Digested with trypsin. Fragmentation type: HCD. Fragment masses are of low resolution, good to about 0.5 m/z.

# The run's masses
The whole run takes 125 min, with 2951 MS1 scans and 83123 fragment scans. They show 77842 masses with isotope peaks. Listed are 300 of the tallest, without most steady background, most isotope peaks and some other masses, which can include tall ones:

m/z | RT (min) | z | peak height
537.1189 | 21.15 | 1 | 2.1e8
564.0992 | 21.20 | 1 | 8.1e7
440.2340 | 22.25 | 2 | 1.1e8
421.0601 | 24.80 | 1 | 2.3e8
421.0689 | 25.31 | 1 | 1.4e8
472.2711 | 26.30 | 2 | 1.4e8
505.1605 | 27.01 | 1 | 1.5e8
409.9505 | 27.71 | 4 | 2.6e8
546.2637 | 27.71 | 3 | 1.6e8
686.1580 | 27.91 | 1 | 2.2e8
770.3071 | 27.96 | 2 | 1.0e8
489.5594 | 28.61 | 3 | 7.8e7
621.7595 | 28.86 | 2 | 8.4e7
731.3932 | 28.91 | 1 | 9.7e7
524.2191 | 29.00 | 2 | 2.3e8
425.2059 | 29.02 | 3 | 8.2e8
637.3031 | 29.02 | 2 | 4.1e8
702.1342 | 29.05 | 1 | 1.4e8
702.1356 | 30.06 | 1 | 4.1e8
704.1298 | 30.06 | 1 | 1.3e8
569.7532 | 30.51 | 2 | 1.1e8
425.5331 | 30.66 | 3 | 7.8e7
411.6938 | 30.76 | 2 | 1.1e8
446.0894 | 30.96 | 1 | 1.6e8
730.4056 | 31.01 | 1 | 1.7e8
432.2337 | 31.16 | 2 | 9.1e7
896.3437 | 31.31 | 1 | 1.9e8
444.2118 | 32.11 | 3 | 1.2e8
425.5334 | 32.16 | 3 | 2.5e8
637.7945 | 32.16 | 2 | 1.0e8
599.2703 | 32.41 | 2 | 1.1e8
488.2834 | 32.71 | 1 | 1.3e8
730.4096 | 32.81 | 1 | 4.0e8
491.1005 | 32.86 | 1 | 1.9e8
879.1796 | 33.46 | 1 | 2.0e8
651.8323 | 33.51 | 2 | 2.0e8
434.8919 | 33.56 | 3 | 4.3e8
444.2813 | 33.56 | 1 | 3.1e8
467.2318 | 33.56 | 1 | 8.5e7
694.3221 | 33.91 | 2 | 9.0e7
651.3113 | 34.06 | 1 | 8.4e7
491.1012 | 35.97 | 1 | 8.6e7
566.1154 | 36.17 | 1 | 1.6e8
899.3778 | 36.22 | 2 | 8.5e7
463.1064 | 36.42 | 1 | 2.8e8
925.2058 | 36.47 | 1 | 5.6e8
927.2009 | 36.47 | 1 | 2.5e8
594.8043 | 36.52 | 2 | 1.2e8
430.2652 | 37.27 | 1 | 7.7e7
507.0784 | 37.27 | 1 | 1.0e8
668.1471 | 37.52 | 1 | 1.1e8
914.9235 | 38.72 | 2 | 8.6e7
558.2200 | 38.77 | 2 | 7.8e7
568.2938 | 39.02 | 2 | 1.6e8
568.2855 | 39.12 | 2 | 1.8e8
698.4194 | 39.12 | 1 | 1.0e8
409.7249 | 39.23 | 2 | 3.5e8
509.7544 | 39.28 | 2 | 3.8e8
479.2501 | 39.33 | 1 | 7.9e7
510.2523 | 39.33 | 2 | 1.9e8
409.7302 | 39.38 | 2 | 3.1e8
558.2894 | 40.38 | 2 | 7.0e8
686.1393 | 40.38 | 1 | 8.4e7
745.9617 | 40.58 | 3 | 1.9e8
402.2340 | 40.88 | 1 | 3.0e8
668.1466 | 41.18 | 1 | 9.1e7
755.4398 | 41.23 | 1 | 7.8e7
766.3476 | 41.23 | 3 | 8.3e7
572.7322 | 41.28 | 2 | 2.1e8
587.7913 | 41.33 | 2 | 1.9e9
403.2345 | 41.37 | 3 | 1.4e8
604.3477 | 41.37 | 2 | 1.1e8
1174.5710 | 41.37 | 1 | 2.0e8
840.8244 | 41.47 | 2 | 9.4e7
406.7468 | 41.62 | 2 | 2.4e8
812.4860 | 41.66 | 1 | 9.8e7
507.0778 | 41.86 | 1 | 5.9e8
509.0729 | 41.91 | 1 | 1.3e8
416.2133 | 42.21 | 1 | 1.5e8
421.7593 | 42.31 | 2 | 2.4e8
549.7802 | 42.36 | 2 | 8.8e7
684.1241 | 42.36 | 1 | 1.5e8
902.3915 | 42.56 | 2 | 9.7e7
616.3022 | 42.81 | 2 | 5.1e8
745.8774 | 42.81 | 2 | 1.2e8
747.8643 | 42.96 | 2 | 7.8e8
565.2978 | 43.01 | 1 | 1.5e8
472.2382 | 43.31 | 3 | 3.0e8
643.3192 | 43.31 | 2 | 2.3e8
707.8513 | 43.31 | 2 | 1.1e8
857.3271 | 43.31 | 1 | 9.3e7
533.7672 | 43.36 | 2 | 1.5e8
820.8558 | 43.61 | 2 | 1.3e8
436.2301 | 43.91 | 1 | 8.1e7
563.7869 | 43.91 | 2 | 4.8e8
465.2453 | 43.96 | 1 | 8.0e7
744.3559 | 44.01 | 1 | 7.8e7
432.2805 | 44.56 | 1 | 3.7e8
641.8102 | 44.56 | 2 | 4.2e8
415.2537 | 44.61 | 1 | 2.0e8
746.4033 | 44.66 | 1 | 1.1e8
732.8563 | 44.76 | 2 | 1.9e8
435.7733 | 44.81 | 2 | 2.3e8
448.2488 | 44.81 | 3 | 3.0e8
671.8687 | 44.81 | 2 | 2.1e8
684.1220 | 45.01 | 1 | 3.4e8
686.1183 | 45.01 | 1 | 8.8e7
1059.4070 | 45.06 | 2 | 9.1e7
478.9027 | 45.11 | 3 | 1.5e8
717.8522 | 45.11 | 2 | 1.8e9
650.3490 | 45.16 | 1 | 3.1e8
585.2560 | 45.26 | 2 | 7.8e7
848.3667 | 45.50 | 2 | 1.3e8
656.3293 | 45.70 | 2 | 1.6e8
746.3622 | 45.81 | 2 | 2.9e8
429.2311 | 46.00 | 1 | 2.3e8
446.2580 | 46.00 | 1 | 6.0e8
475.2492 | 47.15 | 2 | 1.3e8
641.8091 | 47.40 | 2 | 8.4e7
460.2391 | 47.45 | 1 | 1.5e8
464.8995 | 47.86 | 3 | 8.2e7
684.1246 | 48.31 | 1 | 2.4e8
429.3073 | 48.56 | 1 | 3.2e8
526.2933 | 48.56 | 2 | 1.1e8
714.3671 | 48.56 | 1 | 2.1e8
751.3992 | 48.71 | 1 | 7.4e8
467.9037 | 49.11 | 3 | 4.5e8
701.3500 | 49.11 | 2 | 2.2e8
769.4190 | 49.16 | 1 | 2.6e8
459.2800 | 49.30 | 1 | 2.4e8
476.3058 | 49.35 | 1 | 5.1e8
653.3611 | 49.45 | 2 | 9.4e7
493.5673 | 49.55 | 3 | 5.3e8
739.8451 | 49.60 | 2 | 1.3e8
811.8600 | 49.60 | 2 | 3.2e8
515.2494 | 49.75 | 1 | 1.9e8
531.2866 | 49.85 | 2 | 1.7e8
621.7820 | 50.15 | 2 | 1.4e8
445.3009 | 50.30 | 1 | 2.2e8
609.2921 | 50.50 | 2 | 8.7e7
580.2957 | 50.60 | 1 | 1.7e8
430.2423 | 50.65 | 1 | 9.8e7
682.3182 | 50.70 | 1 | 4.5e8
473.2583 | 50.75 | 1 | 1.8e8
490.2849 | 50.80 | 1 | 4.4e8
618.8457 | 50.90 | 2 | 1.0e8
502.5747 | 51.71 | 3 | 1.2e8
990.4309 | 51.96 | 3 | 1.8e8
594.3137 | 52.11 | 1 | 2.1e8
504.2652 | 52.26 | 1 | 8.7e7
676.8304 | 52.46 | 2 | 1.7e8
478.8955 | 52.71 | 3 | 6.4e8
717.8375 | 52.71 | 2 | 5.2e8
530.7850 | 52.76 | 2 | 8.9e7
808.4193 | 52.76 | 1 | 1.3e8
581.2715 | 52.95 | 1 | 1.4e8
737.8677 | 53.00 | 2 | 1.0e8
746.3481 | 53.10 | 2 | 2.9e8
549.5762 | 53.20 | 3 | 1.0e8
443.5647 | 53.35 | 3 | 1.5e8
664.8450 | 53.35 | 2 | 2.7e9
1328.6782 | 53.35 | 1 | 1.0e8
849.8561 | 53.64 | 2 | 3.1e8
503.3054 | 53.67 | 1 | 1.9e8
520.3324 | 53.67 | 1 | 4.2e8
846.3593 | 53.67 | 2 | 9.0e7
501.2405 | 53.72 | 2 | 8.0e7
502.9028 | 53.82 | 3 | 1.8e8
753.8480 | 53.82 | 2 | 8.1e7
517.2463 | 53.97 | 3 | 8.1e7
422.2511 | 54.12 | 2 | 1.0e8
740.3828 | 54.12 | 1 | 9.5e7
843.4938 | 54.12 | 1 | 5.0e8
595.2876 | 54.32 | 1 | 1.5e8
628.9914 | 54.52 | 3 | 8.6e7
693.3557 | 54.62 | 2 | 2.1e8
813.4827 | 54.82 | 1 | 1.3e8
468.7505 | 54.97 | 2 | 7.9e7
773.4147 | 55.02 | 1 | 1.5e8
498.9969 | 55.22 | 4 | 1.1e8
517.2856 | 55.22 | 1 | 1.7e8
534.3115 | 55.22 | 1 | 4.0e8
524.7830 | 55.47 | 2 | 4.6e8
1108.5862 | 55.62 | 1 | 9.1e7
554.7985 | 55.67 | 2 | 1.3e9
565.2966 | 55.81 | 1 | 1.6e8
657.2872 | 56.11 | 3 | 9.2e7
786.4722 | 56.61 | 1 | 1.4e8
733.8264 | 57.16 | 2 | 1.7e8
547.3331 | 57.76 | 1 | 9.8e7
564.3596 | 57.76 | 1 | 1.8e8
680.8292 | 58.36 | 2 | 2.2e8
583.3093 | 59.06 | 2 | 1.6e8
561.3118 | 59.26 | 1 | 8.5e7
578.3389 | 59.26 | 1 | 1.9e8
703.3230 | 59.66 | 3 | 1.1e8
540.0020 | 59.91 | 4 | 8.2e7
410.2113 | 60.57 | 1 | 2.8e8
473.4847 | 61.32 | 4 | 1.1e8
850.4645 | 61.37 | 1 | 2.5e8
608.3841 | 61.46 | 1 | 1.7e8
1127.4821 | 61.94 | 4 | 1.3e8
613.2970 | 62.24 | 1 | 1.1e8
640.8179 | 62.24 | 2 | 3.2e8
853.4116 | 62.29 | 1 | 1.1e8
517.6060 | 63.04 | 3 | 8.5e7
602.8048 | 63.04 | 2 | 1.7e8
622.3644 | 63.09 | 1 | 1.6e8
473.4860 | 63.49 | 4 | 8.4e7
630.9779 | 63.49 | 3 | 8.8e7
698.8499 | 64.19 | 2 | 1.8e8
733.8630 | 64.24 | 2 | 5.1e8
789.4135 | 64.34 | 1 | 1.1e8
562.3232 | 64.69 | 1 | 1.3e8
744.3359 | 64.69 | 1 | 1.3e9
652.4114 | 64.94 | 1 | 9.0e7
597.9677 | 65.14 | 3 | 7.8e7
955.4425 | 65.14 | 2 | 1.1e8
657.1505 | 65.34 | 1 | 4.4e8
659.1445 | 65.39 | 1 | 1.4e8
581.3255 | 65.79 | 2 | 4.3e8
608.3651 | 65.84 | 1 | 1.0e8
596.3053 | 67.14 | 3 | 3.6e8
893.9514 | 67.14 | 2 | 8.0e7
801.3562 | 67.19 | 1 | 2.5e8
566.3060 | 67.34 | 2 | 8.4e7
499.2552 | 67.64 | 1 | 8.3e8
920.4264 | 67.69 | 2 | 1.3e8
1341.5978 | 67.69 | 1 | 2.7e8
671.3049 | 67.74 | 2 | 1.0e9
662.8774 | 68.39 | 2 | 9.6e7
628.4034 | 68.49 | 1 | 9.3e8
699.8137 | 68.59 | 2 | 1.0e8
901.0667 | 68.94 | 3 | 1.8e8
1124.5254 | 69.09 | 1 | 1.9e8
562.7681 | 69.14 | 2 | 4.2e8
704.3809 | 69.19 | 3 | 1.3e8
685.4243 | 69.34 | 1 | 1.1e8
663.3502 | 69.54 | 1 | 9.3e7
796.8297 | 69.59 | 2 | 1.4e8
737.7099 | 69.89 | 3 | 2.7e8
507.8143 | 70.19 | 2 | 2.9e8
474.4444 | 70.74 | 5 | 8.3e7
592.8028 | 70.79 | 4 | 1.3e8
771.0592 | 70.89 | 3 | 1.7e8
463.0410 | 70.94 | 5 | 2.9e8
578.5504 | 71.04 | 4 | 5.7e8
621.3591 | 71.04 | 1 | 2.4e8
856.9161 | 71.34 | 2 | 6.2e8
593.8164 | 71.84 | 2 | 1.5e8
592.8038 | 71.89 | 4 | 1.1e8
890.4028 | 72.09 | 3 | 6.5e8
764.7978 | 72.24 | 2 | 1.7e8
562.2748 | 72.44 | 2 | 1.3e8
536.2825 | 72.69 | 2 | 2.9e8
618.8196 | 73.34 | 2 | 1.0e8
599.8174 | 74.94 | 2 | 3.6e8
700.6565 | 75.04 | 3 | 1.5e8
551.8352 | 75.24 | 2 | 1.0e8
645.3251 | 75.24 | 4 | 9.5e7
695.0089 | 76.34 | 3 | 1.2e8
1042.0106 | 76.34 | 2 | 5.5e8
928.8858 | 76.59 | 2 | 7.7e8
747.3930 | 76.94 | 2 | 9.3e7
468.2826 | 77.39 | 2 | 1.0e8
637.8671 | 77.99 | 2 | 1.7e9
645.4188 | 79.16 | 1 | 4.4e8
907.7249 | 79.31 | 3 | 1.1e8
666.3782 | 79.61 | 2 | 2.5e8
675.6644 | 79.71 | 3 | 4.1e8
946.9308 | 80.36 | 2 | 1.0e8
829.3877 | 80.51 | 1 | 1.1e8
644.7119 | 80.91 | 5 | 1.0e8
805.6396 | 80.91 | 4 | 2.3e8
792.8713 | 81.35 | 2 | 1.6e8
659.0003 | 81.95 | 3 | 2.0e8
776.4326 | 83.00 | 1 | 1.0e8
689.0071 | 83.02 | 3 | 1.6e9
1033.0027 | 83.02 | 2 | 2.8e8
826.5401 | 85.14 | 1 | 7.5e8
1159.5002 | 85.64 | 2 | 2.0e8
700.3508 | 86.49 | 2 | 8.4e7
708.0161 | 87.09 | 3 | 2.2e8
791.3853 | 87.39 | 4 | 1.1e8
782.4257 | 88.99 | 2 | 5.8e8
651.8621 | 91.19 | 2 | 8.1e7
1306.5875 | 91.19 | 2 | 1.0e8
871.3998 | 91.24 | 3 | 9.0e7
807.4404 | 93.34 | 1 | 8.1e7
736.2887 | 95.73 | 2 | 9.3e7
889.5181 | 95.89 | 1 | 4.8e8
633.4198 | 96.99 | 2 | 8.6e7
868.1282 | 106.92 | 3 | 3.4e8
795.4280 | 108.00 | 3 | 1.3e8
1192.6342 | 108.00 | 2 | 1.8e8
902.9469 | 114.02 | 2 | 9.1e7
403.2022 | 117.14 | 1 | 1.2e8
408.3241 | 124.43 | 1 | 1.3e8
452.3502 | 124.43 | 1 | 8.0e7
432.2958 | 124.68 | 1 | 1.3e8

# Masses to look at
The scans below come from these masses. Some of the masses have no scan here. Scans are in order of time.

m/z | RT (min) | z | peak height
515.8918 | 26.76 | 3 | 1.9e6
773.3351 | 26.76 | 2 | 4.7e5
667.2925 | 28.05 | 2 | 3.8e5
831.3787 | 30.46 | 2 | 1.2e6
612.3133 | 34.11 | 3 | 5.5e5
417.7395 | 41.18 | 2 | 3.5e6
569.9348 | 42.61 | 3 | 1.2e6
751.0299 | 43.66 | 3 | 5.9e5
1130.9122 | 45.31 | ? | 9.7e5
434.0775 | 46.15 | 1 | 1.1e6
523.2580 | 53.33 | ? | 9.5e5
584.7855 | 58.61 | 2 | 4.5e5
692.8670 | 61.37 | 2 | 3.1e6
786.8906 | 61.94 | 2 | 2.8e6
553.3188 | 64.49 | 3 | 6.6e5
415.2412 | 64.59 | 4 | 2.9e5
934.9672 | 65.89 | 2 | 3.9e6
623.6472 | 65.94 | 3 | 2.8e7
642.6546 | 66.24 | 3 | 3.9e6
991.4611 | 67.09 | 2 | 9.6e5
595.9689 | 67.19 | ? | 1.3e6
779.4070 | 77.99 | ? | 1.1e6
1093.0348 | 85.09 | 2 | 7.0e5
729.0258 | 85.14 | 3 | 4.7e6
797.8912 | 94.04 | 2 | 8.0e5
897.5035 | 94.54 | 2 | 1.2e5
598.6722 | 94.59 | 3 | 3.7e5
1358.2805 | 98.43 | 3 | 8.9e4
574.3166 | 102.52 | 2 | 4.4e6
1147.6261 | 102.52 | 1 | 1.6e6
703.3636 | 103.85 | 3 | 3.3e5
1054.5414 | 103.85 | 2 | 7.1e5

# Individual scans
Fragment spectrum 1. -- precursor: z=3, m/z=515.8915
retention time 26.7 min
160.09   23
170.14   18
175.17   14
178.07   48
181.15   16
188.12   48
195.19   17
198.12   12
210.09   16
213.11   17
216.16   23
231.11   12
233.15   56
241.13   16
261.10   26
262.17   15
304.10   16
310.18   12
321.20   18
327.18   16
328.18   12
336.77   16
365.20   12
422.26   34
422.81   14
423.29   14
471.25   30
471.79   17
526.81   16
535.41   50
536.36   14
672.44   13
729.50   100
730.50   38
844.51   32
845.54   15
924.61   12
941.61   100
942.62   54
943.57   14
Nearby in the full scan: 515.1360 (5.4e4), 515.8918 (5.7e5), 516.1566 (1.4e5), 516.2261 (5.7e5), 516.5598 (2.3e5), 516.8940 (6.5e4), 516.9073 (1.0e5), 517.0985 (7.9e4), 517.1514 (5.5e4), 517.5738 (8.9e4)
Interpreted peaks: 175.17 = y1 +R | 422.26 = y3 +C[Carbamidomethyl]S | 535.41 = y4 +L | 672.44 = y5 +H | 336.77 = y5++ | 729.50 = y6 +G | 365.20 = y6++ | 844.51 = y7 +D | 422.81 = y7++ | 941.61 = y8 +P | 471.25 = y8++ | 261.10 = b2 +ME | 233.15 = a2 | 536.36 = y4 iso1 | 730.50 = y6 iso1 | 845.54 = y7 iso1 | 942.62 = y8 iso1
Putative peptide: MEESQPDGHLC[Carbamidomethyl]SR
Match confidence: 90%

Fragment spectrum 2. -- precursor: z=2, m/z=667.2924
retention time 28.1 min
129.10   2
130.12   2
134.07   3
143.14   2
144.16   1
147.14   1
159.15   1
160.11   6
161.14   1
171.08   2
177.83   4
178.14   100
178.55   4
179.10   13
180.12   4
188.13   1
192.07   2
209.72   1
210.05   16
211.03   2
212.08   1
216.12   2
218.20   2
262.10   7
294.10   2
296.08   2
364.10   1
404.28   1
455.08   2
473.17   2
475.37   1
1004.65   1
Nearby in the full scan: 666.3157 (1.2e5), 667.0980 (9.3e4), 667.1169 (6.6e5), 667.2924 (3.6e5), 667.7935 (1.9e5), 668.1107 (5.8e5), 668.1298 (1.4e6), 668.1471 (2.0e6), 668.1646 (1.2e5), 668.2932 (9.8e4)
Interpreted peaks: nothing assigned
Putative peptide: NTNGNNDEAWAK
Match confidence: 90%

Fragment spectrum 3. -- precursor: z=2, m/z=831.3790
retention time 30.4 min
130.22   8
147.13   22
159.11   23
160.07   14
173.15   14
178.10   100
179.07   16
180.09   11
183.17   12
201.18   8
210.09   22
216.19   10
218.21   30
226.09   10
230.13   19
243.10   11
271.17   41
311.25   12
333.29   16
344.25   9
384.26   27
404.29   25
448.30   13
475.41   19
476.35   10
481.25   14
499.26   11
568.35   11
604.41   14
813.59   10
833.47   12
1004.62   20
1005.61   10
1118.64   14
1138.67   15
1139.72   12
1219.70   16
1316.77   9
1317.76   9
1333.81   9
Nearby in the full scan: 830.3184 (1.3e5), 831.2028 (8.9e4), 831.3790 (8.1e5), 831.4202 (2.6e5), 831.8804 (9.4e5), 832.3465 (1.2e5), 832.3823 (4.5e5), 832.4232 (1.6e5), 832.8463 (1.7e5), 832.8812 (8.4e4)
Interpreted peaks: 147.13 = y1 +K | 218.21 = y2 +A | 404.29 = y3 +W | 475.41 = y4 +A | 604.41 = y5 +E | 833.47 = y7 +ND | 1004.62 = y9 +GN | 1118.64 = y10 +N | 1219.70 = y11 +T | 1333.81 = y12 +N | 201.18 = b2 +VT | 130.22 = y1-NH3 | 183.17 = b2-H2O | 311.25 = b3-H2O | 173.15 = a2 | 159.11 = Imm-W | 1005.61 = y9 iso1
Putative peptide: VTQNTNGNNDEAWAK
Match confidence: 99%

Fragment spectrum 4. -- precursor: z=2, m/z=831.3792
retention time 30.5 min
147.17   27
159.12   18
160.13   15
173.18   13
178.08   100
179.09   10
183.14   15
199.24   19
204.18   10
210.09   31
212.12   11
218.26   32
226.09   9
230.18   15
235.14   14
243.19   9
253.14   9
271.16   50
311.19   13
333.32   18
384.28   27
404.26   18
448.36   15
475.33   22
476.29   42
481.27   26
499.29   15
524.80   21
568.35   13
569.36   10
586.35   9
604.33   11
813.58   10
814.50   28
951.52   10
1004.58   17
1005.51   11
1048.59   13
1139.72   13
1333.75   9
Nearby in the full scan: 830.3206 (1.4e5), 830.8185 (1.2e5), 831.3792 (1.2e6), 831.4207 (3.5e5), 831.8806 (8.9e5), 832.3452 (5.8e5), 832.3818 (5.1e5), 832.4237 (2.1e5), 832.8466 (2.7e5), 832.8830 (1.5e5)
The same precursor as scan 3 and at about the same time. Recurring here: scan 3's y1, y2, y3, y4, y5, y9 and y12.
Interpreted peaks: 147.17 = y1 +K | 218.26 = y2 +A | 404.26 = y3 +W | 475.33 = y4 +A | 604.33 = y5 +E | 1004.58 = y9 | 1333.75 = y12 +NTN | 586.35 = y5-H2O | 183.14 = b2-H2O | 311.19 = b3-H2O | 173.18 = a2 | 159.12 = Imm-W | 1005.51 = y9 iso1
Putative peptide: VTQNTNGNNDEAWAK
Match confidence: 99%

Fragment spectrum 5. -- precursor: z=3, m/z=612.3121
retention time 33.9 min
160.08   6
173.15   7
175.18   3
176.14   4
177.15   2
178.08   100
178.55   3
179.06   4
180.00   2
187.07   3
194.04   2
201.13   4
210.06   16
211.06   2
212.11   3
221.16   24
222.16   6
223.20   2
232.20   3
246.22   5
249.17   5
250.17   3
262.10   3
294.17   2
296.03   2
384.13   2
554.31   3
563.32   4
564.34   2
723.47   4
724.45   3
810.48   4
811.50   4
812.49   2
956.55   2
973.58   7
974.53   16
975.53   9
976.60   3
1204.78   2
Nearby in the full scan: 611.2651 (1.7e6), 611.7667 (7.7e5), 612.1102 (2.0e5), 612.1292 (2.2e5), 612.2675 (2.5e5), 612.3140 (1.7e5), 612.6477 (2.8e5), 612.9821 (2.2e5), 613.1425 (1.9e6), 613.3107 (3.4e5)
Interpreted peaks: 175.18 = y1 +R | 246.22 = y2 +A | 210.06 = y4++ +GD | 554.31 = y13++ | 1204.78 = y14 +P | 201.13 = b2 +SL | 173.15 = a2
Putative peptide: SLAAC[Carbamidomethyl]KPPPGAAAGPAGDAR
Match confidence: 50%

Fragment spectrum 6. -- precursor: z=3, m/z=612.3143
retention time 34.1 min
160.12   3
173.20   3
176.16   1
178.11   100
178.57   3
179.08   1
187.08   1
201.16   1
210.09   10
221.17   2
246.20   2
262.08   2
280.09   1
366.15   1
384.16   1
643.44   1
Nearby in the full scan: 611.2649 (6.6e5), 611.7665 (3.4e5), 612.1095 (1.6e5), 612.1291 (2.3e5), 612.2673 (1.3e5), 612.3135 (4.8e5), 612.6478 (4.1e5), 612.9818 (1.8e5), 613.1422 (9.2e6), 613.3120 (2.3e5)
Interpreted peaks: 246.20 = y2 +AR | 210.09 = y4++ +GD | 173.20 = a2
Putative peptide: SLAAC[Carbamidomethyl]KPPPGAAAGPAGDAR
Match confidence: 25%

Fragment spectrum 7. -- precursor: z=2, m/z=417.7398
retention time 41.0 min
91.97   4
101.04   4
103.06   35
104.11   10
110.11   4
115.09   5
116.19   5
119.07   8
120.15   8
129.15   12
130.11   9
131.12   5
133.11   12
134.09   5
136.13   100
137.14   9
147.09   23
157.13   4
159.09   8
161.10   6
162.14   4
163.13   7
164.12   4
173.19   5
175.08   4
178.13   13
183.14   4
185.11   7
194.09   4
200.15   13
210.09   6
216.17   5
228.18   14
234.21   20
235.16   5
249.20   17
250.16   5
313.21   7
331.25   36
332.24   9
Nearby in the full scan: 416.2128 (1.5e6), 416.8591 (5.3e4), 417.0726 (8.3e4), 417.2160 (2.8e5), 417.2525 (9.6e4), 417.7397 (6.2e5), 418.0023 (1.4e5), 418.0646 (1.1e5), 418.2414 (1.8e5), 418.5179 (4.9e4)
Interpreted peaks: 147.09 = y1 +K | 234.21 = y2 +S | 331.25 = y3 +P | 129.15 = y1-H2O | 249.20 = a2
Putative peptide: YLNIPSK
Match confidence: 90%

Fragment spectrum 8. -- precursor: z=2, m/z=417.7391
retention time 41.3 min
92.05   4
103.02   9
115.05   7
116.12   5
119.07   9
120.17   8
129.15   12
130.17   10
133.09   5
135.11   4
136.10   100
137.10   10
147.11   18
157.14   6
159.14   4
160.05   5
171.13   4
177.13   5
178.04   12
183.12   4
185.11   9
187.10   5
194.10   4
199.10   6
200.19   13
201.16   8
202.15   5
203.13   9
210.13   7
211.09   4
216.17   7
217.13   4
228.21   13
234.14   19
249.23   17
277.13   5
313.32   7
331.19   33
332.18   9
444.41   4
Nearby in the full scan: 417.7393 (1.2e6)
The same precursor as scan 7 and at about the same time. Shared peaks include that scan's y1, y2 and y3.
Interpreted peaks: 147.11 = y1 +K | 234.14 = y2 +S | 331.19 = y3 +P | 444.41 = y4 +I | 277.13 = b2 +YL | 129.15 = y1-H2O | 216.17 = y2-H2O | 249.23 = a2
Putative peptide: YLNIPSK
Match confidence: 99%

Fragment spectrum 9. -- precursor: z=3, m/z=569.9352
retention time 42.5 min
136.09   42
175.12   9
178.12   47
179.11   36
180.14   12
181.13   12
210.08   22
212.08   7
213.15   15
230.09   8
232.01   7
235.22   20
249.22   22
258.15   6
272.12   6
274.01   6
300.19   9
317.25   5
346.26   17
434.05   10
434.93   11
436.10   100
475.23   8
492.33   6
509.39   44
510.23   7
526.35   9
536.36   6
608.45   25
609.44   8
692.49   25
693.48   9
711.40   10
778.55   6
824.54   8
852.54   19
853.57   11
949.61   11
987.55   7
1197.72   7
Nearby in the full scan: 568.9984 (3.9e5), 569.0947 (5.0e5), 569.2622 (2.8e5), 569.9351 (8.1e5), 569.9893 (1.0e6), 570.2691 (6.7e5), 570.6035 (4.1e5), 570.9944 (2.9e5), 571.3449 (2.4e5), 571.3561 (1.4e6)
Interpreted peaks: 175.12 = y1 +R | 346.26 = y3 +GN | 509.39 = y4 +Y | 608.45 = y5 +V | 778.55 = y7 +GI | 1197.72 = y11 | 987.55 = b9 | 272.12 = y2-NH3 | 492.33 = y4-NH3 | 249.22 = a2 | 136.09 = Imm-Y | 510.23 = y4 iso1 | 609.44 = y5 iso1
Putative peptide: YLPHC[Carbamidomethyl]GSDGIVYGNR
Match confidence: 50%
Other contenders: YIPHC[Carbamidomethyl]GSDGIVYGNR, 50%

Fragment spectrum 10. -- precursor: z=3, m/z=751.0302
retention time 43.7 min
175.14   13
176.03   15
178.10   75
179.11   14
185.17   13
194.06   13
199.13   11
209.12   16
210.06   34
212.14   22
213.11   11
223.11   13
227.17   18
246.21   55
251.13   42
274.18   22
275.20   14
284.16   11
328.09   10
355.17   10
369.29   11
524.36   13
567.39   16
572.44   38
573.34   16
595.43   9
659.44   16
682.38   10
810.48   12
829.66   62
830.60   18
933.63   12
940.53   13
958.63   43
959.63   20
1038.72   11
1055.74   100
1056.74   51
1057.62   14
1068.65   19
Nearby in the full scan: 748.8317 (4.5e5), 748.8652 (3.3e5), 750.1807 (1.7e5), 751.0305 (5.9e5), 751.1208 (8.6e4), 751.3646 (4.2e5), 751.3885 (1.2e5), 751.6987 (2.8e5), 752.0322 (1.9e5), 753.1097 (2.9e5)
Interpreted peaks: 175.14 = y1 +R | 572.44 = y5 | 659.44 = y6 +S | 829.66 = y8 +GL | 958.63 = y9 +E | 1055.74 = y10 +P | 274.18 = b2 +C[Carbamidomethyl]I | 524.36 = b4 +IH | 595.43 = b5 +A | 1068.65 = b9 | 940.53 = y9-H2O | 369.29 = b3-H2O | 246.21 = a2 | 567.39 = a5 | 810.48 = a7 | 573.34 = y5 iso1 | 830.60 = y8 iso1 | 959.63 = y9 iso1 | 1056.74 = y10 iso1
Putative peptide: C[Carbamidomethyl]IIHAENDDKPEGLSPSVNR
Match confidence: 99%

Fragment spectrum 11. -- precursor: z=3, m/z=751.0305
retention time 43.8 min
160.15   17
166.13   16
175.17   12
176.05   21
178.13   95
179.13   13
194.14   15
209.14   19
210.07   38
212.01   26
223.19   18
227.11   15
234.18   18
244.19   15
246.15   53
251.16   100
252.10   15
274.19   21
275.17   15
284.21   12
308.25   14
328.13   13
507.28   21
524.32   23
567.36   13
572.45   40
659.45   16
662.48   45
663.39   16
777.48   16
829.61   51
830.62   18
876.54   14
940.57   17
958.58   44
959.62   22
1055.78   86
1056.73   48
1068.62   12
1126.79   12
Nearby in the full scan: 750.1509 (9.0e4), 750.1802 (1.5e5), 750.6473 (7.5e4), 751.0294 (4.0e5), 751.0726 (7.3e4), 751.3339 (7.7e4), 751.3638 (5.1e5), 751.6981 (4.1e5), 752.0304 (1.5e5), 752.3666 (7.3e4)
The same precursor as scan 10 and at about the same time. Shared peaks include scan 10's b4, b9, y1, y5, y6, y8, y9 and y10.
Interpreted peaks: 175.17 = y1 +R | 572.45 = y5 | 659.45 = y6 +S | 829.61 = y8 +GL | 958.58 = y9 +E | 1055.78 = y10 +P | 274.19 = b2 +C[Carbamidomethyl]I | 524.32 = b4 +IH | 1068.62 = b9 | 940.57 = y9-H2O | 246.15 = a2 | 567.36 = a5 | 830.62 = y8 iso1 | 959.62 = y9 iso1 | 1056.73 = y10 iso1
Putative peptide: C[Carbamidomethyl]IIHAENDDKPEGLSPSVNR
Match confidence: 99%

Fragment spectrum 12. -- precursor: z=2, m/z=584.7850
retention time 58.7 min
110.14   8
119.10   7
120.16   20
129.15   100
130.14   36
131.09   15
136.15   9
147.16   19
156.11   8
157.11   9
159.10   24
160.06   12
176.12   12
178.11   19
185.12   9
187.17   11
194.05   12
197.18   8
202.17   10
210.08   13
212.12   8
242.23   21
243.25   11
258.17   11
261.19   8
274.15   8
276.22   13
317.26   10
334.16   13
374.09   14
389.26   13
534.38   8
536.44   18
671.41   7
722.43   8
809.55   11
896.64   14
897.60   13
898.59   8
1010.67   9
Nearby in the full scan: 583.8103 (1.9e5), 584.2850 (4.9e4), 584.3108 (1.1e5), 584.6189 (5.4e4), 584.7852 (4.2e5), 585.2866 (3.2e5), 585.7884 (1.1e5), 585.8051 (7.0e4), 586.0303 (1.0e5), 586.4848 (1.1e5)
Interpreted peaks: 147.16 = y1 +K | 276.22 = y2 +E | 389.26 = y3 +L | 536.44 = y4 +F | 722.43 = y5 +W | 809.55 = y6 +S | 896.64 = y7 +S | 1010.67 = y8 +N | 129.15 = y1-H2O | 258.17 = y2-H2O | 120.16 = Imm-F
Putative peptide: ASNSSWFLEK
Match confidence: 99%

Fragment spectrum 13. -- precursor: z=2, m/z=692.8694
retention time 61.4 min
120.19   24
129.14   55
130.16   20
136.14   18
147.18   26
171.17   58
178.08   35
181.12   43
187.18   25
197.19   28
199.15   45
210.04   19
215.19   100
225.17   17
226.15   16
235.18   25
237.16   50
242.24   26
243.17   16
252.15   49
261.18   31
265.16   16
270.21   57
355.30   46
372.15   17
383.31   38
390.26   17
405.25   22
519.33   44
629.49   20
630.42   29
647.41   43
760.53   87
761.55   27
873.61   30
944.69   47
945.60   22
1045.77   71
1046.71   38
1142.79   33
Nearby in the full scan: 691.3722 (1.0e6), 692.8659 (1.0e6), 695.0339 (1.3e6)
Interpreted peaks: 147.18 = y1 +K | 261.18 = y2 +N | 390.26 = y3 +E | 519.33 = y4 +E | 647.41 = y5 +Q | 760.53 = y6 +L | 873.61 = y7 +I | 944.69 = y8 +A | 1045.77 = y9 +T | 1142.79 = y10 +P | 129.14 = y1-H2O | 629.49 = y5-H2O | 630.42 = y5-NH3 | 225.17 = b2-H2O | 215.19 = a2 | 761.55 = y6 iso1 | 945.60 = y8 iso1 | 1046.71 = y9 iso1
Putative peptide: ELPTAILQEENK
Match confidence: 99%

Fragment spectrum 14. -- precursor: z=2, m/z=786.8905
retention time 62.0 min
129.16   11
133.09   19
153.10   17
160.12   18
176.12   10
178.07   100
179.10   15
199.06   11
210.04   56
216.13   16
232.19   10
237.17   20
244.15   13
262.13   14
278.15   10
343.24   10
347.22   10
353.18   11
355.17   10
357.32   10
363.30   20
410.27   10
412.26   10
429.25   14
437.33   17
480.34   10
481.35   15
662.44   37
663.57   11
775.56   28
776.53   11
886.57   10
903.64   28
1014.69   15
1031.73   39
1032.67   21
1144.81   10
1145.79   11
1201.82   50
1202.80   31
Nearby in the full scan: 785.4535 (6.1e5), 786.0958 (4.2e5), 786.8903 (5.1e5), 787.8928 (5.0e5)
Interpreted peaks: 232.19 = y2 +GR | 363.30 = y3 +M | 662.44 = y6 +GLE | 775.56 = y7 +I | 903.64 = y8 +Q | 1031.73 = y9 +Q | 1144.81 = y10 +I | 1201.82 = y11 +G | 244.15 = b2 +NE | 429.25 = b4 +QG | 886.57 = y8-NH3 | 1014.69 = y9-NH3 | 355.17 = b3-NH3 | 412.26 = b4-NH3 | 216.13 = a2 | 663.57 = y6 iso1 | 776.53 = y7 iso1 | 1032.67 = y9 iso1 | 1202.80 = y11 iso1
Putative peptide: NEQGIQQIGLEMGR
Match confidence: 99%

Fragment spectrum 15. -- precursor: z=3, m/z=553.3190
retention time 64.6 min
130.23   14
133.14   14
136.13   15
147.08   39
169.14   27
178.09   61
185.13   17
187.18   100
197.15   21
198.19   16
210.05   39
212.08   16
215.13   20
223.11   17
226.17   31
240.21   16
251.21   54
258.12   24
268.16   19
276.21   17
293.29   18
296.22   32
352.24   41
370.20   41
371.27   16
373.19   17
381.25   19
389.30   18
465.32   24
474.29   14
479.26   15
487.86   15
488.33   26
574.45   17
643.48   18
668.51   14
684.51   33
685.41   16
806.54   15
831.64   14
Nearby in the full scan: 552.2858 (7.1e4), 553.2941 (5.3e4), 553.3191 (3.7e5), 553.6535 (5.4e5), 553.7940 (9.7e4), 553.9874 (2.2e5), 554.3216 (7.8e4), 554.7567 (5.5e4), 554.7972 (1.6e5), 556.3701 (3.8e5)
Interpreted peaks: 147.08 = y1 +K | 276.21 = y2 +E | 389.30 = y3 +I | 488.33 = y4 +V | 684.51 = y6 +PV | 831.64 = y7 +F | 215.13 = b2 +TI | 352.24 = b3 +H | 465.32 = b4 +L | 487.86 = b8++ | 197.15 = b2-H2O | 187.18 = a2 | 685.41 = y6 iso1
Putative peptide: TIHLHPQFPVVIEK
Match confidence: 99%

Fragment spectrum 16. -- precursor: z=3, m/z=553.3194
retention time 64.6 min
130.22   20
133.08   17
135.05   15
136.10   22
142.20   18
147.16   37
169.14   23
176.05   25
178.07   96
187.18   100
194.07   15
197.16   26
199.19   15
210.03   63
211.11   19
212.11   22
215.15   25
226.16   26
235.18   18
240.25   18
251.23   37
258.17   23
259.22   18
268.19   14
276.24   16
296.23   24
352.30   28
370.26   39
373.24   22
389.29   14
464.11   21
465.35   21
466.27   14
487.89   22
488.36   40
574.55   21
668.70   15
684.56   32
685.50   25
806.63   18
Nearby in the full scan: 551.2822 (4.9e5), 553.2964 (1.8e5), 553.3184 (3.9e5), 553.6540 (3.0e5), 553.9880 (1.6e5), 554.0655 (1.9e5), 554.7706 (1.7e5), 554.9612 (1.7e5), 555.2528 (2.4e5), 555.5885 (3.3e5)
Same precursor as scan 15 and at about the same time. The peaks in common include that scan's b3, b4, b8++, y1, y2, y3, y4 and y6.
Interpreted peaks: 147.16 = y1 +K | 276.24 = y2 +E | 389.29 = y3 +I | 488.36 = y4 +V | 684.56 = y6 +PV | 215.15 = b2 +TI | 352.30 = b3 +H | 465.35 = b4 +L | 487.89 = b8++ | 258.17 = y2-H2O | 197.16 = b2-H2O | 187.18 = a2
Putative peptide: TIHLHPQFPVVIEK
Match confidence: 99%

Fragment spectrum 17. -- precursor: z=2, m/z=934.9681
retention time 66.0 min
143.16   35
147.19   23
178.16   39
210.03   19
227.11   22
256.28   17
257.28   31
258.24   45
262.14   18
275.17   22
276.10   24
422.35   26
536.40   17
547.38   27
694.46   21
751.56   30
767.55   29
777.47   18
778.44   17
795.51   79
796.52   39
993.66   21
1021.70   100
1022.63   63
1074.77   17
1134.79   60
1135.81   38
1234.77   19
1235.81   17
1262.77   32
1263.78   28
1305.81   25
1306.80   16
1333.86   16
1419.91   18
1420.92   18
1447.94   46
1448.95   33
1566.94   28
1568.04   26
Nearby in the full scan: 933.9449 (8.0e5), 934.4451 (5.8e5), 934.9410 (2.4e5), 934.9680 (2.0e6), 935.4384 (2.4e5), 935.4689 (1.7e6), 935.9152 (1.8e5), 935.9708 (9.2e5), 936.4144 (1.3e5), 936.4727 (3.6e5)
Interpreted peaks: 147.19 = y1 +K | 275.17 = y2 +Q | 422.35 = y3 +F | 536.40 = y4 +N | 1074.77 = y9 | 547.38 = b5 | 694.46 = b6 +F | 795.51 = b7 +T | 1021.70 = b9 +PE | 1134.79 = b10 +L | 1262.77 = b11 +Q | 1333.86 = b12 +A | 1447.94 = b13 +N | 257.28 = y2-H2O | 258.24 = y2-NH3 | 777.47 = b7-H2O | 767.55 = a7 | 1234.77 = a11 | 1566.94 = a14 | 1305.81 = y11-NH3 or a12 | 796.52 = b7 iso1 | 1022.63 = b9 iso1 | 1135.81 = b10 iso1 | 1263.78 = b11 iso1 | 1448.95 = b13 iso1
Putative peptide: RFGGEFTPELQANFQK
Match confidence: 99%

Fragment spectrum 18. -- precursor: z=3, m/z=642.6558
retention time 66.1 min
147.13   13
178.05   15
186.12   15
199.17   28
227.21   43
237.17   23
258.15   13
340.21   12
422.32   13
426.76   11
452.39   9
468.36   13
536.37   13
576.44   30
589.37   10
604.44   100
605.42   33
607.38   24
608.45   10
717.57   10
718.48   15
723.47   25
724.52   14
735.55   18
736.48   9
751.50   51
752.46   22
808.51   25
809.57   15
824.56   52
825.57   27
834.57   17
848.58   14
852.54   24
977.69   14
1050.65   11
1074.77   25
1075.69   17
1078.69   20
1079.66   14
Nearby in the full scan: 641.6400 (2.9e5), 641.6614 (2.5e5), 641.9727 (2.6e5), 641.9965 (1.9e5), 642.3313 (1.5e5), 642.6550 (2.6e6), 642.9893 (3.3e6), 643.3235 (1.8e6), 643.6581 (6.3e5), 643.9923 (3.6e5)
Relative to scan 17, the neutral mass is about 57.02 Da heavier. The peaks in common include that scan's y1, y3, y4 and y9. Shifted by that mass: that scan's b5 to 604.44, b6 to 751.50, b7 to 852.54, b9 to 1078.69.
Interpreted peaks: 147.13 = y1 +K | 422.32 = y3 +FQ | 536.37 = y4 +N | 607.38 = y5 +A | 735.55 = y6 +Q | 848.58 = y7 +L | 977.69 = y8 +E | 1074.77 = y9 +P | 604.44 = b5 | 751.50 = b6 +F | 852.54 = b7 +T | 426.76 = b7++ | 1078.69 = b9 +PE | 589.37 = y5-H2O | 718.48 = y6-NH3 | 834.57 = b7-H2O | 576.44 = a5 | 723.47 = a6 | 824.56 = a7 | 717.57 = y12-H2O++ or y6-H2O | 605.42 = b5 iso1 | 608.45 = y5 iso1 | 736.48 = y6 iso1 | 752.46 = b6 iso1 | 1075.69 = y9 iso1 | 1079.66 = b9 iso1
Putative peptide: [Carbamidomethyl]-RFGGEFTPELQANFQK
Match confidence: 55%
Other contenders: RFGGE[Carbamidomethyl]FTPELQANFQK, 10%

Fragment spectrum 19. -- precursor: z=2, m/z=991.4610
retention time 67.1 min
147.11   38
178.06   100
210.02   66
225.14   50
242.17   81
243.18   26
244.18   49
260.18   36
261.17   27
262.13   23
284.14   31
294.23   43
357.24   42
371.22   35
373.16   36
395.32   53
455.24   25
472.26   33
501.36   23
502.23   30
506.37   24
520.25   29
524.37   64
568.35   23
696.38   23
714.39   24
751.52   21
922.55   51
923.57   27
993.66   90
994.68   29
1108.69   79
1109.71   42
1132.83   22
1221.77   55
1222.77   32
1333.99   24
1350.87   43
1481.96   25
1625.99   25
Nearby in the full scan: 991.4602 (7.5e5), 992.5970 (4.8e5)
Interpreted peaks: 147.11 = y1 +K | 294.23 = y2 +F | 395.32 = y3 +T | 524.37 = y4 +E | 751.52 = y6 +NL | 922.55 = y8 +GN | 993.66 = y9 +A | 1108.69 = y10 +D | 1221.77 = y11 +I | 1350.87 = y12 +E | 1481.96 = y13 +M | 1625.99 = y15 +GS | 242.17 = b2 +LQ | 357.24 = b3 +D | 501.36 = b5 +GS | 506.37 = y4-H2O | 225.14 = b2-NH3 | 923.57 = y8 iso1 | 994.68 = y9 iso1 | 1109.71 = y10 iso1 | 1222.77 = y11 iso1
Putative peptide: LQDGSMEIDAGNNLETFK
Match confidence: 99%

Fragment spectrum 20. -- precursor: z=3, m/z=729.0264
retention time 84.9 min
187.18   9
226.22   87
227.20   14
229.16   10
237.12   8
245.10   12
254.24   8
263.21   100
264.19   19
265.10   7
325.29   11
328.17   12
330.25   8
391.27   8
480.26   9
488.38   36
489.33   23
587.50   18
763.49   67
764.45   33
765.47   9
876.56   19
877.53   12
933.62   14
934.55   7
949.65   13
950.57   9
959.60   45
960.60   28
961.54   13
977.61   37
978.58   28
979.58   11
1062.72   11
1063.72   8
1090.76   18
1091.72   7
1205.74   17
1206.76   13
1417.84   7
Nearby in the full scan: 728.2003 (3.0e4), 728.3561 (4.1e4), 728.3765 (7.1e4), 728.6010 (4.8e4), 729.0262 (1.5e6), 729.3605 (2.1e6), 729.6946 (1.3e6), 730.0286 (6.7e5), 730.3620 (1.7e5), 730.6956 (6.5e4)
Interpreted peaks: 263.21 = y2 +PF | 391.27 = y3 +K | 488.38 = y4 +P | 587.50 = y5 +V | 254.24 = b2 +RP | 763.49 = b6 | 876.56 = b7 +L | 977.61 = b8 +T | 1090.76 = b9 +L | 1205.74 = b10 +D | 959.60 = b8-H2O | 1417.84 = b12-H2O | 226.22 = a2 | 949.65 = a8 | 1062.72 = a9 | 764.45 = b6 iso1 | 877.53 = b7 iso1 | 978.58 = b8 iso1 | 1091.72 = b9 iso1 | 1206.76 = b10 iso1
Putative peptide: RPC[Carbamidomethyl]FSDLTLDETYVPKPF
Match confidence: 99%

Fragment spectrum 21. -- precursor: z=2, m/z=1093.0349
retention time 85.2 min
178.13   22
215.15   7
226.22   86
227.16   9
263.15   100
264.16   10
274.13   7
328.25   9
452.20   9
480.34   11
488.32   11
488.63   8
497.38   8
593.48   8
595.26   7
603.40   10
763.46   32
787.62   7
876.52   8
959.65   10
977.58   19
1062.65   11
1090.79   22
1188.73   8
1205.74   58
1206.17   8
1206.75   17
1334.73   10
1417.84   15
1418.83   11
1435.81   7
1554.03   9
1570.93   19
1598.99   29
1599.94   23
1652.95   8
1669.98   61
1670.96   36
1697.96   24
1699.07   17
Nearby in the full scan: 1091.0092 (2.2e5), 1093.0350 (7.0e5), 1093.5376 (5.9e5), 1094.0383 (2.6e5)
The same neutral mass as scan 20, in a different charge state and at about the same time. The peaks in common include scan 20's b6, b7, b8, b9, b10, y2 and y4.
Interpreted peaks: 263.15 = y2 +PF | 488.32 = y4 +PK | 763.46 = b6 | 876.52 = b7 +L | 977.58 = b8 +T | 1090.79 = b9 +L | 1205.74 = b10 +D | 603.40 = b10++ | 1334.73 = b11 +E | 1435.81 = b12 +T | 1598.99 = b13 +Y | 1697.96 = b14 +V | 959.65 = b8-H2O | 1188.73 = b10-NH3 | 1417.84 = b12-H2O | 226.22 = a2 | 1062.65 = a9 | 1570.93 = a13 | 1599.94 = b13 iso1 | 1699.07 = b14 iso1
Putative peptide: RPC[Carbamidomethyl]FSDLTLDETYVPKPF
Match confidence: 99%

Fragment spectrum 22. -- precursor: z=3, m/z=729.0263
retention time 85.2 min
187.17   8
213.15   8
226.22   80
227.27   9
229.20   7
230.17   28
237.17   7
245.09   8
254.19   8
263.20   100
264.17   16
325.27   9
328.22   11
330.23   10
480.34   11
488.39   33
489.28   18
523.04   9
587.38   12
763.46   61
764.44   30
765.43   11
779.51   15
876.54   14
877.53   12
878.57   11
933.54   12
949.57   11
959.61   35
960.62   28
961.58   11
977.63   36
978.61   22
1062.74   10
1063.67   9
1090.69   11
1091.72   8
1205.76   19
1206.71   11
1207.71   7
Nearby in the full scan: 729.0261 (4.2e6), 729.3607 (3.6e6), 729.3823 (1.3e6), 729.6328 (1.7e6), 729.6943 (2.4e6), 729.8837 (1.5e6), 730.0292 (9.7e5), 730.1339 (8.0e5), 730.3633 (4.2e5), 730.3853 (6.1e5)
The same precursor as scan 20 and at about the same time. Recurring here: scan 20's b6, b7, b8, b9, b10, y2, y4 and y5.
Interpreted peaks: 263.20 = y2 +PF | 488.39 = y4 +PK | 587.38 = y5 +V | 254.19 = b2 +RP | 763.46 = b6 | 876.54 = b7 +L | 977.63 = b8 +T | 1090.69 = b9 +L | 1205.76 = b10 +D | 237.17 = b2-NH3 | 959.61 = b8-H2O | 226.22 = a2 | 949.57 = a8 | 764.44 = b6 iso1 | 978.61 = b8 iso1 | 1091.72 = b9 iso1 | 1206.71 = b10 iso1
Putative peptide: RPC[Carbamidomethyl]FSDLTLDETYVPKPF
Match confidence: 99%

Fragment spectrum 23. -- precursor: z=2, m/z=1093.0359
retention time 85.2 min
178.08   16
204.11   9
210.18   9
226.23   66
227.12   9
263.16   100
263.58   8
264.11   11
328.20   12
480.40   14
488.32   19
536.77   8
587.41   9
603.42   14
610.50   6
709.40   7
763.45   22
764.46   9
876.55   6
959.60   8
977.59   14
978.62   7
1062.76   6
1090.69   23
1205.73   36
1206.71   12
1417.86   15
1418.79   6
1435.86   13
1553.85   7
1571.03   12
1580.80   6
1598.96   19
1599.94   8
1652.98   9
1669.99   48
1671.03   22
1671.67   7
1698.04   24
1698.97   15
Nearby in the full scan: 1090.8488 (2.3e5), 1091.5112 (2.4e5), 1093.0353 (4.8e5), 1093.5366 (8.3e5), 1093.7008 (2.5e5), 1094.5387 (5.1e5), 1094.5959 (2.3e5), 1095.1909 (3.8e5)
The same neutral mass as scan 20, in a different charge state and at about the same time. Recurring here: scan 20's b6, b7, b8, b9, b10, y2, y4 and y5.
Interpreted peaks: 263.16 = y2 +PF | 488.32 = y4 +PK | 587.41 = y5 +V | 763.45 = b6 | 876.55 = b7 +L | 977.59 = b8 +T | 1090.69 = b9 +L | 1205.73 = b10 +D | 603.42 = b10++ | 1435.86 = b12 +ET | 1598.96 = b13 +Y | 1698.04 = b14 +V | 959.60 = b8-H2O | 1417.86 = b12-H2O | 1580.80 = b13-H2O | 226.23 = a2 | 1062.76 = a9 | 1669.99 = a14 | 764.46 = b6 iso1 | 978.62 = b8 iso1 | 1206.71 = b10 iso1 | 1599.94 = b13 iso1 | 1698.97 = b14 iso1
Putative peptide: RPC[Carbamidomethyl]FSDLTLDETYVPKPF
Match confidence: 99%

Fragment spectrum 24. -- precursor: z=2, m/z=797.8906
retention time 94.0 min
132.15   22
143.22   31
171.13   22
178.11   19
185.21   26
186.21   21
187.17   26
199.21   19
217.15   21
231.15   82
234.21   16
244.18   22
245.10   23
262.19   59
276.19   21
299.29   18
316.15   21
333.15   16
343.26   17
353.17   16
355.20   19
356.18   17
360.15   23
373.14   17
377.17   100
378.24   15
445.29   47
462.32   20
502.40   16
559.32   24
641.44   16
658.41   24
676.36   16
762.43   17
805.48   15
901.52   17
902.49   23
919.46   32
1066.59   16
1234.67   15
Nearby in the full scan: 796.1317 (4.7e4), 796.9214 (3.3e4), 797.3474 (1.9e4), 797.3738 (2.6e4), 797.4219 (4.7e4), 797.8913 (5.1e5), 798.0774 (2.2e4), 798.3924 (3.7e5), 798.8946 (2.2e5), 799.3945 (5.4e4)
Interpreted peaks: 132.15 = y1 +L | 231.15 = y2 +V | 262.19 = b2 +FN | 377.17 = b3 +D | 805.48 = b7 | 1066.59 = b9 +NF | 901.52 = y8-H2O | 902.49 = y8-NH3 | 244.18 = b2-H2O | 245.10 = b2-NH3 | 360.15 = b3-NH3 | 234.21 = a2 | 462.32 = a4 | 658.41 = y6-H2O or b6-H2O | 676.36 = b6 or y6 | 919.46 = y8 or b8 | 378.24 = b3 iso1
Putative peptide: FNDLGEENFQGLVL
Match confidence: 99%

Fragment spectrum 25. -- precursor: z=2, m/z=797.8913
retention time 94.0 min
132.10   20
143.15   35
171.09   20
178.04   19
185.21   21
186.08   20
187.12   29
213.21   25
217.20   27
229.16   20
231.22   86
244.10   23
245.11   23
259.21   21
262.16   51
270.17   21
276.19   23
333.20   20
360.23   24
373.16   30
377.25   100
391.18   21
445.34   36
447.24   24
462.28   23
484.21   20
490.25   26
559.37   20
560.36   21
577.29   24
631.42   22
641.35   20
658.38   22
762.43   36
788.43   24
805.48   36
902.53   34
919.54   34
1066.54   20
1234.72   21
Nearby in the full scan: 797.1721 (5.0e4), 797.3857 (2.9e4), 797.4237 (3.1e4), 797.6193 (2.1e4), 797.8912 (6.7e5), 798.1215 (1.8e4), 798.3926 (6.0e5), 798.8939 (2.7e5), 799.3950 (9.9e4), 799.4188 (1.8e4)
The same precursor as scan 24 and at about the same time. The peaks in common include scan 24's b2, b3, b7, b9, y1 and y2.
Interpreted peaks: 132.10 = y1 +L | 231.22 = y2 +V | 919.54 = y8 | 262.16 = b2 +FN | 377.25 = b3 +D | 490.25 = b4 +L | 805.48 = b7 +GEE | 1066.54 = b9 +NF | 213.21 = y2-H2O | 244.10 = b2-H2O | 245.11 = b2-NH3 | 360.23 = b3-NH3 | 462.28 = a4 | 658.38 = b6-H2O or y6-H2O
Putative peptide: FNDLGEENFQGLVL
Match confidence: 99%

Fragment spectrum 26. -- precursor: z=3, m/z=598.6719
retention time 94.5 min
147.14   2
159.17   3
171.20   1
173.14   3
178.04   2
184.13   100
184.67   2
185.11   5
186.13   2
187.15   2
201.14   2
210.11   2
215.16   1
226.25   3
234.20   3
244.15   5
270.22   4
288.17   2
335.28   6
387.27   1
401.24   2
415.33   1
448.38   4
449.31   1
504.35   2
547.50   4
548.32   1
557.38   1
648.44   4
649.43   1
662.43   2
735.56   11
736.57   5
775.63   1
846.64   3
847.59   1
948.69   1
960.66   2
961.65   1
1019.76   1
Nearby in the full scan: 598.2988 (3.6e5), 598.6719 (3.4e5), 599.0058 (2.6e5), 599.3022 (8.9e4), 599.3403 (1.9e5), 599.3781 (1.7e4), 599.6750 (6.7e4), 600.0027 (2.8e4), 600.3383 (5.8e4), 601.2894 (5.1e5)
Interpreted peaks: 234.20 = y2 +SK | 335.28 = y3 +T | 448.38 = y4 +L | 547.50 = y5 +V | 648.44 = y6 +T | 735.56 = y7 +S | 159.17 = b2 +AS | 662.43 = b6 | 846.64 = b8 +LA | 960.66 = b9 +N | 244.15 = a3 | 449.31 = y4 iso1 | 548.32 = y5 iso1 | 649.43 = y6 iso1 | 736.57 = y7 iso1 | 847.59 = b8 iso1 | 961.65 = b9 iso1
Putative peptide: ASLDKFLANVSTVLTSK
Match confidence: 99%

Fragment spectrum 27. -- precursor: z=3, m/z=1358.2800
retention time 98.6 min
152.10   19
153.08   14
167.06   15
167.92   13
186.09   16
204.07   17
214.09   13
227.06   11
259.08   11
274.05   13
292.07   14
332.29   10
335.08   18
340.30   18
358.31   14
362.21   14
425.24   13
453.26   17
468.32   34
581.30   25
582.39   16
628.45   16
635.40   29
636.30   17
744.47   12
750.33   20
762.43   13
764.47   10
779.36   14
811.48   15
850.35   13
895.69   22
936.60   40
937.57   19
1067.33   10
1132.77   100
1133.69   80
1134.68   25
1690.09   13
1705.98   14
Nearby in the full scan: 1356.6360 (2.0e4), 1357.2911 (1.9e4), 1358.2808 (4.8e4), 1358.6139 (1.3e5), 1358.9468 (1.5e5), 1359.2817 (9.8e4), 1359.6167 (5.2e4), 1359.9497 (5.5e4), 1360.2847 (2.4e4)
Interpreted peaks: 335.08 = y2 +C[Carbamidomethyl]R | 635.40 = y4 +NW | 750.33 = y5 +D | 425.24 = y6++ +V | 936.60 = y7 +S | 1132.77 = y9 +PV | 1705.98 = y14 | 1067.33 = y18++ | 259.08 = b2 +EE | 358.31 = b3 +V | 762.43 = b6 +LQY | 340.30 = b3-H2O | 744.47 = b6-H2O | 937.57 = y7 iso1 | 1133.69 = y9 iso1
Putative peptide: EEVLQYC[Carbamidomethyl]QEMYPELQITNVMEANQPVSVDNWC[Carbamidomethyl]R
Match confidence: 90%

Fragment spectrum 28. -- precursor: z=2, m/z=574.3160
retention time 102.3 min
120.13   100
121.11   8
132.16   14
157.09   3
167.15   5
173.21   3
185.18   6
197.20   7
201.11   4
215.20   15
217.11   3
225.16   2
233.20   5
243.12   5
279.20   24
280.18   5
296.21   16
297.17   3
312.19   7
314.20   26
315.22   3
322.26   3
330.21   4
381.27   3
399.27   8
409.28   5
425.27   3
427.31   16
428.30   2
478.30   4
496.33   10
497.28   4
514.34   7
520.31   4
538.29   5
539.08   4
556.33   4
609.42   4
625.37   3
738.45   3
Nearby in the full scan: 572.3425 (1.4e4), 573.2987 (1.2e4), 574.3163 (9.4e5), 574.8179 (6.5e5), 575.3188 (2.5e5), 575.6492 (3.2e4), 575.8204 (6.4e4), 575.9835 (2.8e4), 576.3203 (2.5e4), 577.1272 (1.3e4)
Interpreted peaks: 132.16 = y1 +L | 279.20 = y2 +F | 243.12 = b2 +EL | 427.31 = b4 +PS | 556.33 = b5 +E | 225.16 = b2-H2O | 322.26 = b3-H2O | 409.28 = b4-H2O | 538.29 = b5-H2O | 738.45 = b7-H2O | 215.20 = a2 | 312.19 = a3 | 399.27 = a4 | 120.13 = Imm-F | 428.30 = b4 iso1
Putative peptide: ELPSEISIFL
Match confidence: 99%

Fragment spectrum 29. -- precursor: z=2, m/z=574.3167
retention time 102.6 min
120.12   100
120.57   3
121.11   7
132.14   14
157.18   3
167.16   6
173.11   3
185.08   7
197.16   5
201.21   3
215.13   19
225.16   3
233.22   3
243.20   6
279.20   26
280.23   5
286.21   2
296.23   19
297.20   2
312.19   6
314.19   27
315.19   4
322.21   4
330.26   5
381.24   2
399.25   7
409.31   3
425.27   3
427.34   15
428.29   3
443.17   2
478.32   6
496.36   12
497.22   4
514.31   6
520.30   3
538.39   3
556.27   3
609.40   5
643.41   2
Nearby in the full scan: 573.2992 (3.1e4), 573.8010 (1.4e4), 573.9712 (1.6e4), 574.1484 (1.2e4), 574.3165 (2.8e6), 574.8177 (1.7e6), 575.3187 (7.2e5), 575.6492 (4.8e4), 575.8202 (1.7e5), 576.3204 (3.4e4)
The same precursor as scan 28 and at about the same time. Recurring here: scan 28's b2, b4, b5, y1 and y2.
Interpreted peaks: 132.14 = y1 +L | 279.20 = y2 +F | 243.20 = b2 +EL | 427.34 = b4 +PS | 556.27 = b5 +E | 225.16 = b2-H2O | 322.21 = b3-H2O | 409.31 = b4-H2O | 538.39 = b5-H2O | 215.13 = a2 | 312.19 = a3 | 399.25 = a4 | 120.12 = Imm-F | 428.29 = b4 iso1
Putative peptide: ELPSEISIFL
Match confidence: 99%

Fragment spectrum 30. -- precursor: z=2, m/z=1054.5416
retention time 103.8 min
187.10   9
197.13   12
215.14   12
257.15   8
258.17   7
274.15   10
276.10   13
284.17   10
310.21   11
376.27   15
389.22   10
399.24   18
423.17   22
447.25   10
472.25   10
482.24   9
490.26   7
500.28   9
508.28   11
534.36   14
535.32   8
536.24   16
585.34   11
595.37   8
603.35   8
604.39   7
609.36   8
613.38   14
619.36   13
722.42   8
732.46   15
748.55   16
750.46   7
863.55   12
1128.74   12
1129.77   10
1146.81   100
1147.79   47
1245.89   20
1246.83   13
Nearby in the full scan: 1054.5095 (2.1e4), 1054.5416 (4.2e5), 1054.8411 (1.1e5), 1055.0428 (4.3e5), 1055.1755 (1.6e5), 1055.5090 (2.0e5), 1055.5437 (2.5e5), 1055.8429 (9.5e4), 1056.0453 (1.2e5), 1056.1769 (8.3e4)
Interpreted peaks: 376.27 = y3 +TQK | 447.25 = y4 +A | 534.36 = y5 +S | 748.55 = y7 +TL | 1146.81 = y10 +PWD | 215.14 = b2 +IT | 603.35 = b5 +LC[Carbamidomethyl]D | 750.46 = b6 +F | 257.15 = y2-H2O | 1128.74 = y10-H2O | 197.13 = b2-H2O | 310.21 = b3-H2O | 585.34 = b5-H2O | 732.46 = b6-H2O | 187.10 = a2 | 722.42 = a6 | 863.55 = y8 or b7 | 1245.89 = y11 or b10 | 1129.77 = y10-H2O iso1 | 1147.79 = y10 iso1
Putative peptide: ITLC[Carbamidomethyl]DFIVPWDTLSATQK
Match confidence: 99%

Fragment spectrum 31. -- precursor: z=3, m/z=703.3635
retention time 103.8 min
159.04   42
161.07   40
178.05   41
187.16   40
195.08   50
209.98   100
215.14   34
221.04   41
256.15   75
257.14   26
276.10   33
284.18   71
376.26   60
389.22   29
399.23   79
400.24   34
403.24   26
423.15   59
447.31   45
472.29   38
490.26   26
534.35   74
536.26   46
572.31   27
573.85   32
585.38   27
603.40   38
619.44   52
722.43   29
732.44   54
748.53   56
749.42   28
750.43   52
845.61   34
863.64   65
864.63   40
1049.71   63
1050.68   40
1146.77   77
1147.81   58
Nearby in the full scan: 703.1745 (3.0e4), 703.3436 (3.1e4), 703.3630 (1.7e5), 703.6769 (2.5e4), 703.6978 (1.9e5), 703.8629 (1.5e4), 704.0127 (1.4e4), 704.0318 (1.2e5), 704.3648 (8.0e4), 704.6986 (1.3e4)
The same neutral mass as scan 30, in a different charge state and at about the same time. Shared peaks include that scan's b2, b5, b6, y3, y4, y5, y7 and y10.
Interpreted peaks: 376.26 = y3 +TQK | 447.31 = y4 +A | 534.35 = y5 +S | 748.53 = y7 +TL | 863.64 = y8 +D | 1049.71 = y9 +W | 1146.77 = y10 +P | 573.85 = y10++ | 215.14 = b2 +IT | 603.40 = b5 +LC[Carbamidomethyl]D | 750.43 = b6 +F | 585.38 = b5-H2O | 732.44 = b6-H2O | 187.16 = a2 | 722.43 = b12-H2O++ or a6 | 159.04 = Imm-W | 749.42 = y7 iso1 | 864.63 = y8 iso1 | 1050.68 = y9 iso1 | 1147.81 = y10 iso1
Putative peptide: ITLC[Carbamidomethyl]DFIVPWDTLSATQK
Match confidence: 99%

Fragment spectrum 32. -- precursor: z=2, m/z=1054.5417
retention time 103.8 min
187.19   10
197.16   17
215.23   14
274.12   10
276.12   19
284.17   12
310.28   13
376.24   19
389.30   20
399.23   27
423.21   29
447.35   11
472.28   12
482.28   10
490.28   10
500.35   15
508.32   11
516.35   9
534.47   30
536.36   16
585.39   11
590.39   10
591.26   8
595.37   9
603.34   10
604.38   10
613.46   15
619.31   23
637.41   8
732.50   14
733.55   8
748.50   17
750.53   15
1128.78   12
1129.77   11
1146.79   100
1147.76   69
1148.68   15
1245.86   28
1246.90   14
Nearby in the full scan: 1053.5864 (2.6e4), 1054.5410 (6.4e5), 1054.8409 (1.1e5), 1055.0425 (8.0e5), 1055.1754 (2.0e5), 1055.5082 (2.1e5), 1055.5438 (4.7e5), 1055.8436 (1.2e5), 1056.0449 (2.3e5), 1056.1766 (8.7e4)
Same neutral mass as scan 31, at another charge and at about the same time. Recurring here: that scan's b2, b5, b6, y3, y4, y5, y7 and y10.
Interpreted peaks: 376.24 = y3 +TQK | 447.35 = y4 +A | 534.47 = y5 +S | 748.50 = y7 +TL | 1146.79 = y10 +PWD | 215.23 = b2 +IT | 603.34 = b5 +LC[Carbamidomethyl]D | 750.53 = b6 +F | 1128.78 = y10-H2O | 197.16 = b2-H2O | 310.28 = b3-H2O | 585.39 = b5-H2O | 732.50 = b6-H2O | 187.19 = a2 | 516.35 = y5-H2O or y9-H2O++ | 1245.86 = y11 or b10 | 733.55 = b6-H2O iso1 | 1147.76 = y10 iso1
Putative peptide: ITLC[Carbamidomethyl]DFIVPWDTLSATQK
Match confidence: 99%

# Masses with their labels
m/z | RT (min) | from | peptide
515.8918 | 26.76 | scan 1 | MEESQPDGHLC[Carbamidomethyl]SR
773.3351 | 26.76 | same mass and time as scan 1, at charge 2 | MEESQPDGHLC[Carbamidomethyl]SR
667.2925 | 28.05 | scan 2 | NTNGNNDEAWAK
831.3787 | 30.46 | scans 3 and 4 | VTQNTNGNNDEAWAK
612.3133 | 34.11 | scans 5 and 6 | SLAAC[Carbamidomethyl]KPPPGAAAGPAGDAR (only a guess)
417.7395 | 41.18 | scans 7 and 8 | YLNIPSK
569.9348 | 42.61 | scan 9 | YLPHC[Carbamidomethyl]GSDGIVYGNR (I or L uncertain)
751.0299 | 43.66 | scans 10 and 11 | C[Carbamidomethyl]IIHAENDDKPEGLSPSVNR
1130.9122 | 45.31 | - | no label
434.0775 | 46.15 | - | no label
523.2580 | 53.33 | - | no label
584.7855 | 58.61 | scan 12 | ASNSSWFLEK
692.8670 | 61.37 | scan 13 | ELPTAILQEENK
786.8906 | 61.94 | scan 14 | NEQGIQQIGLEMGR
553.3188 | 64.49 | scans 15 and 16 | TIHLHPQFPVVIEK
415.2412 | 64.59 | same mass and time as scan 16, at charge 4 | TIHLHPQFPVVIEK
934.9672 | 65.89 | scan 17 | RFGGEFTPELQANFQK
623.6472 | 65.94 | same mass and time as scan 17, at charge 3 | RFGGEFTPELQANFQK
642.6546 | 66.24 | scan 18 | [Carbamidomethyl]-RFGGEFTPELQANFQK (uncertain)
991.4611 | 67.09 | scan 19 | LQDGSMEIDAGNNLETFK
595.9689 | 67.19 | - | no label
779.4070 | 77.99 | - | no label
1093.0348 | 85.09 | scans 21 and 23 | RPC[Carbamidomethyl]FSDLTLDETYVPKPF
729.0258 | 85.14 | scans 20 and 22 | RPC[Carbamidomethyl]FSDLTLDETYVPKPF
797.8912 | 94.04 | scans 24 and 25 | FNDLGEENFQGLVL
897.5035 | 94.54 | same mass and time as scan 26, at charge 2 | ASLDKFLANVSTVLTSK
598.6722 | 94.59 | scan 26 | ASLDKFLANVSTVLTSK
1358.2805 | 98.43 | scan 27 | EEVLQYC[Carbamidomethyl]QEMYPELQITNVMEANQPVSVDNWC[Carbamidomethyl]R
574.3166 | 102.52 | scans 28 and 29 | ELPSEISIFL
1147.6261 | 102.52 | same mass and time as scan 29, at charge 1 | ELPSEISIFL
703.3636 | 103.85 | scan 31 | ITLC[Carbamidomethyl]DFIVPWDTLSATQK
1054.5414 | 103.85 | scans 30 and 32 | ITLC[Carbamidomethyl]DFIVPWDTLSATQK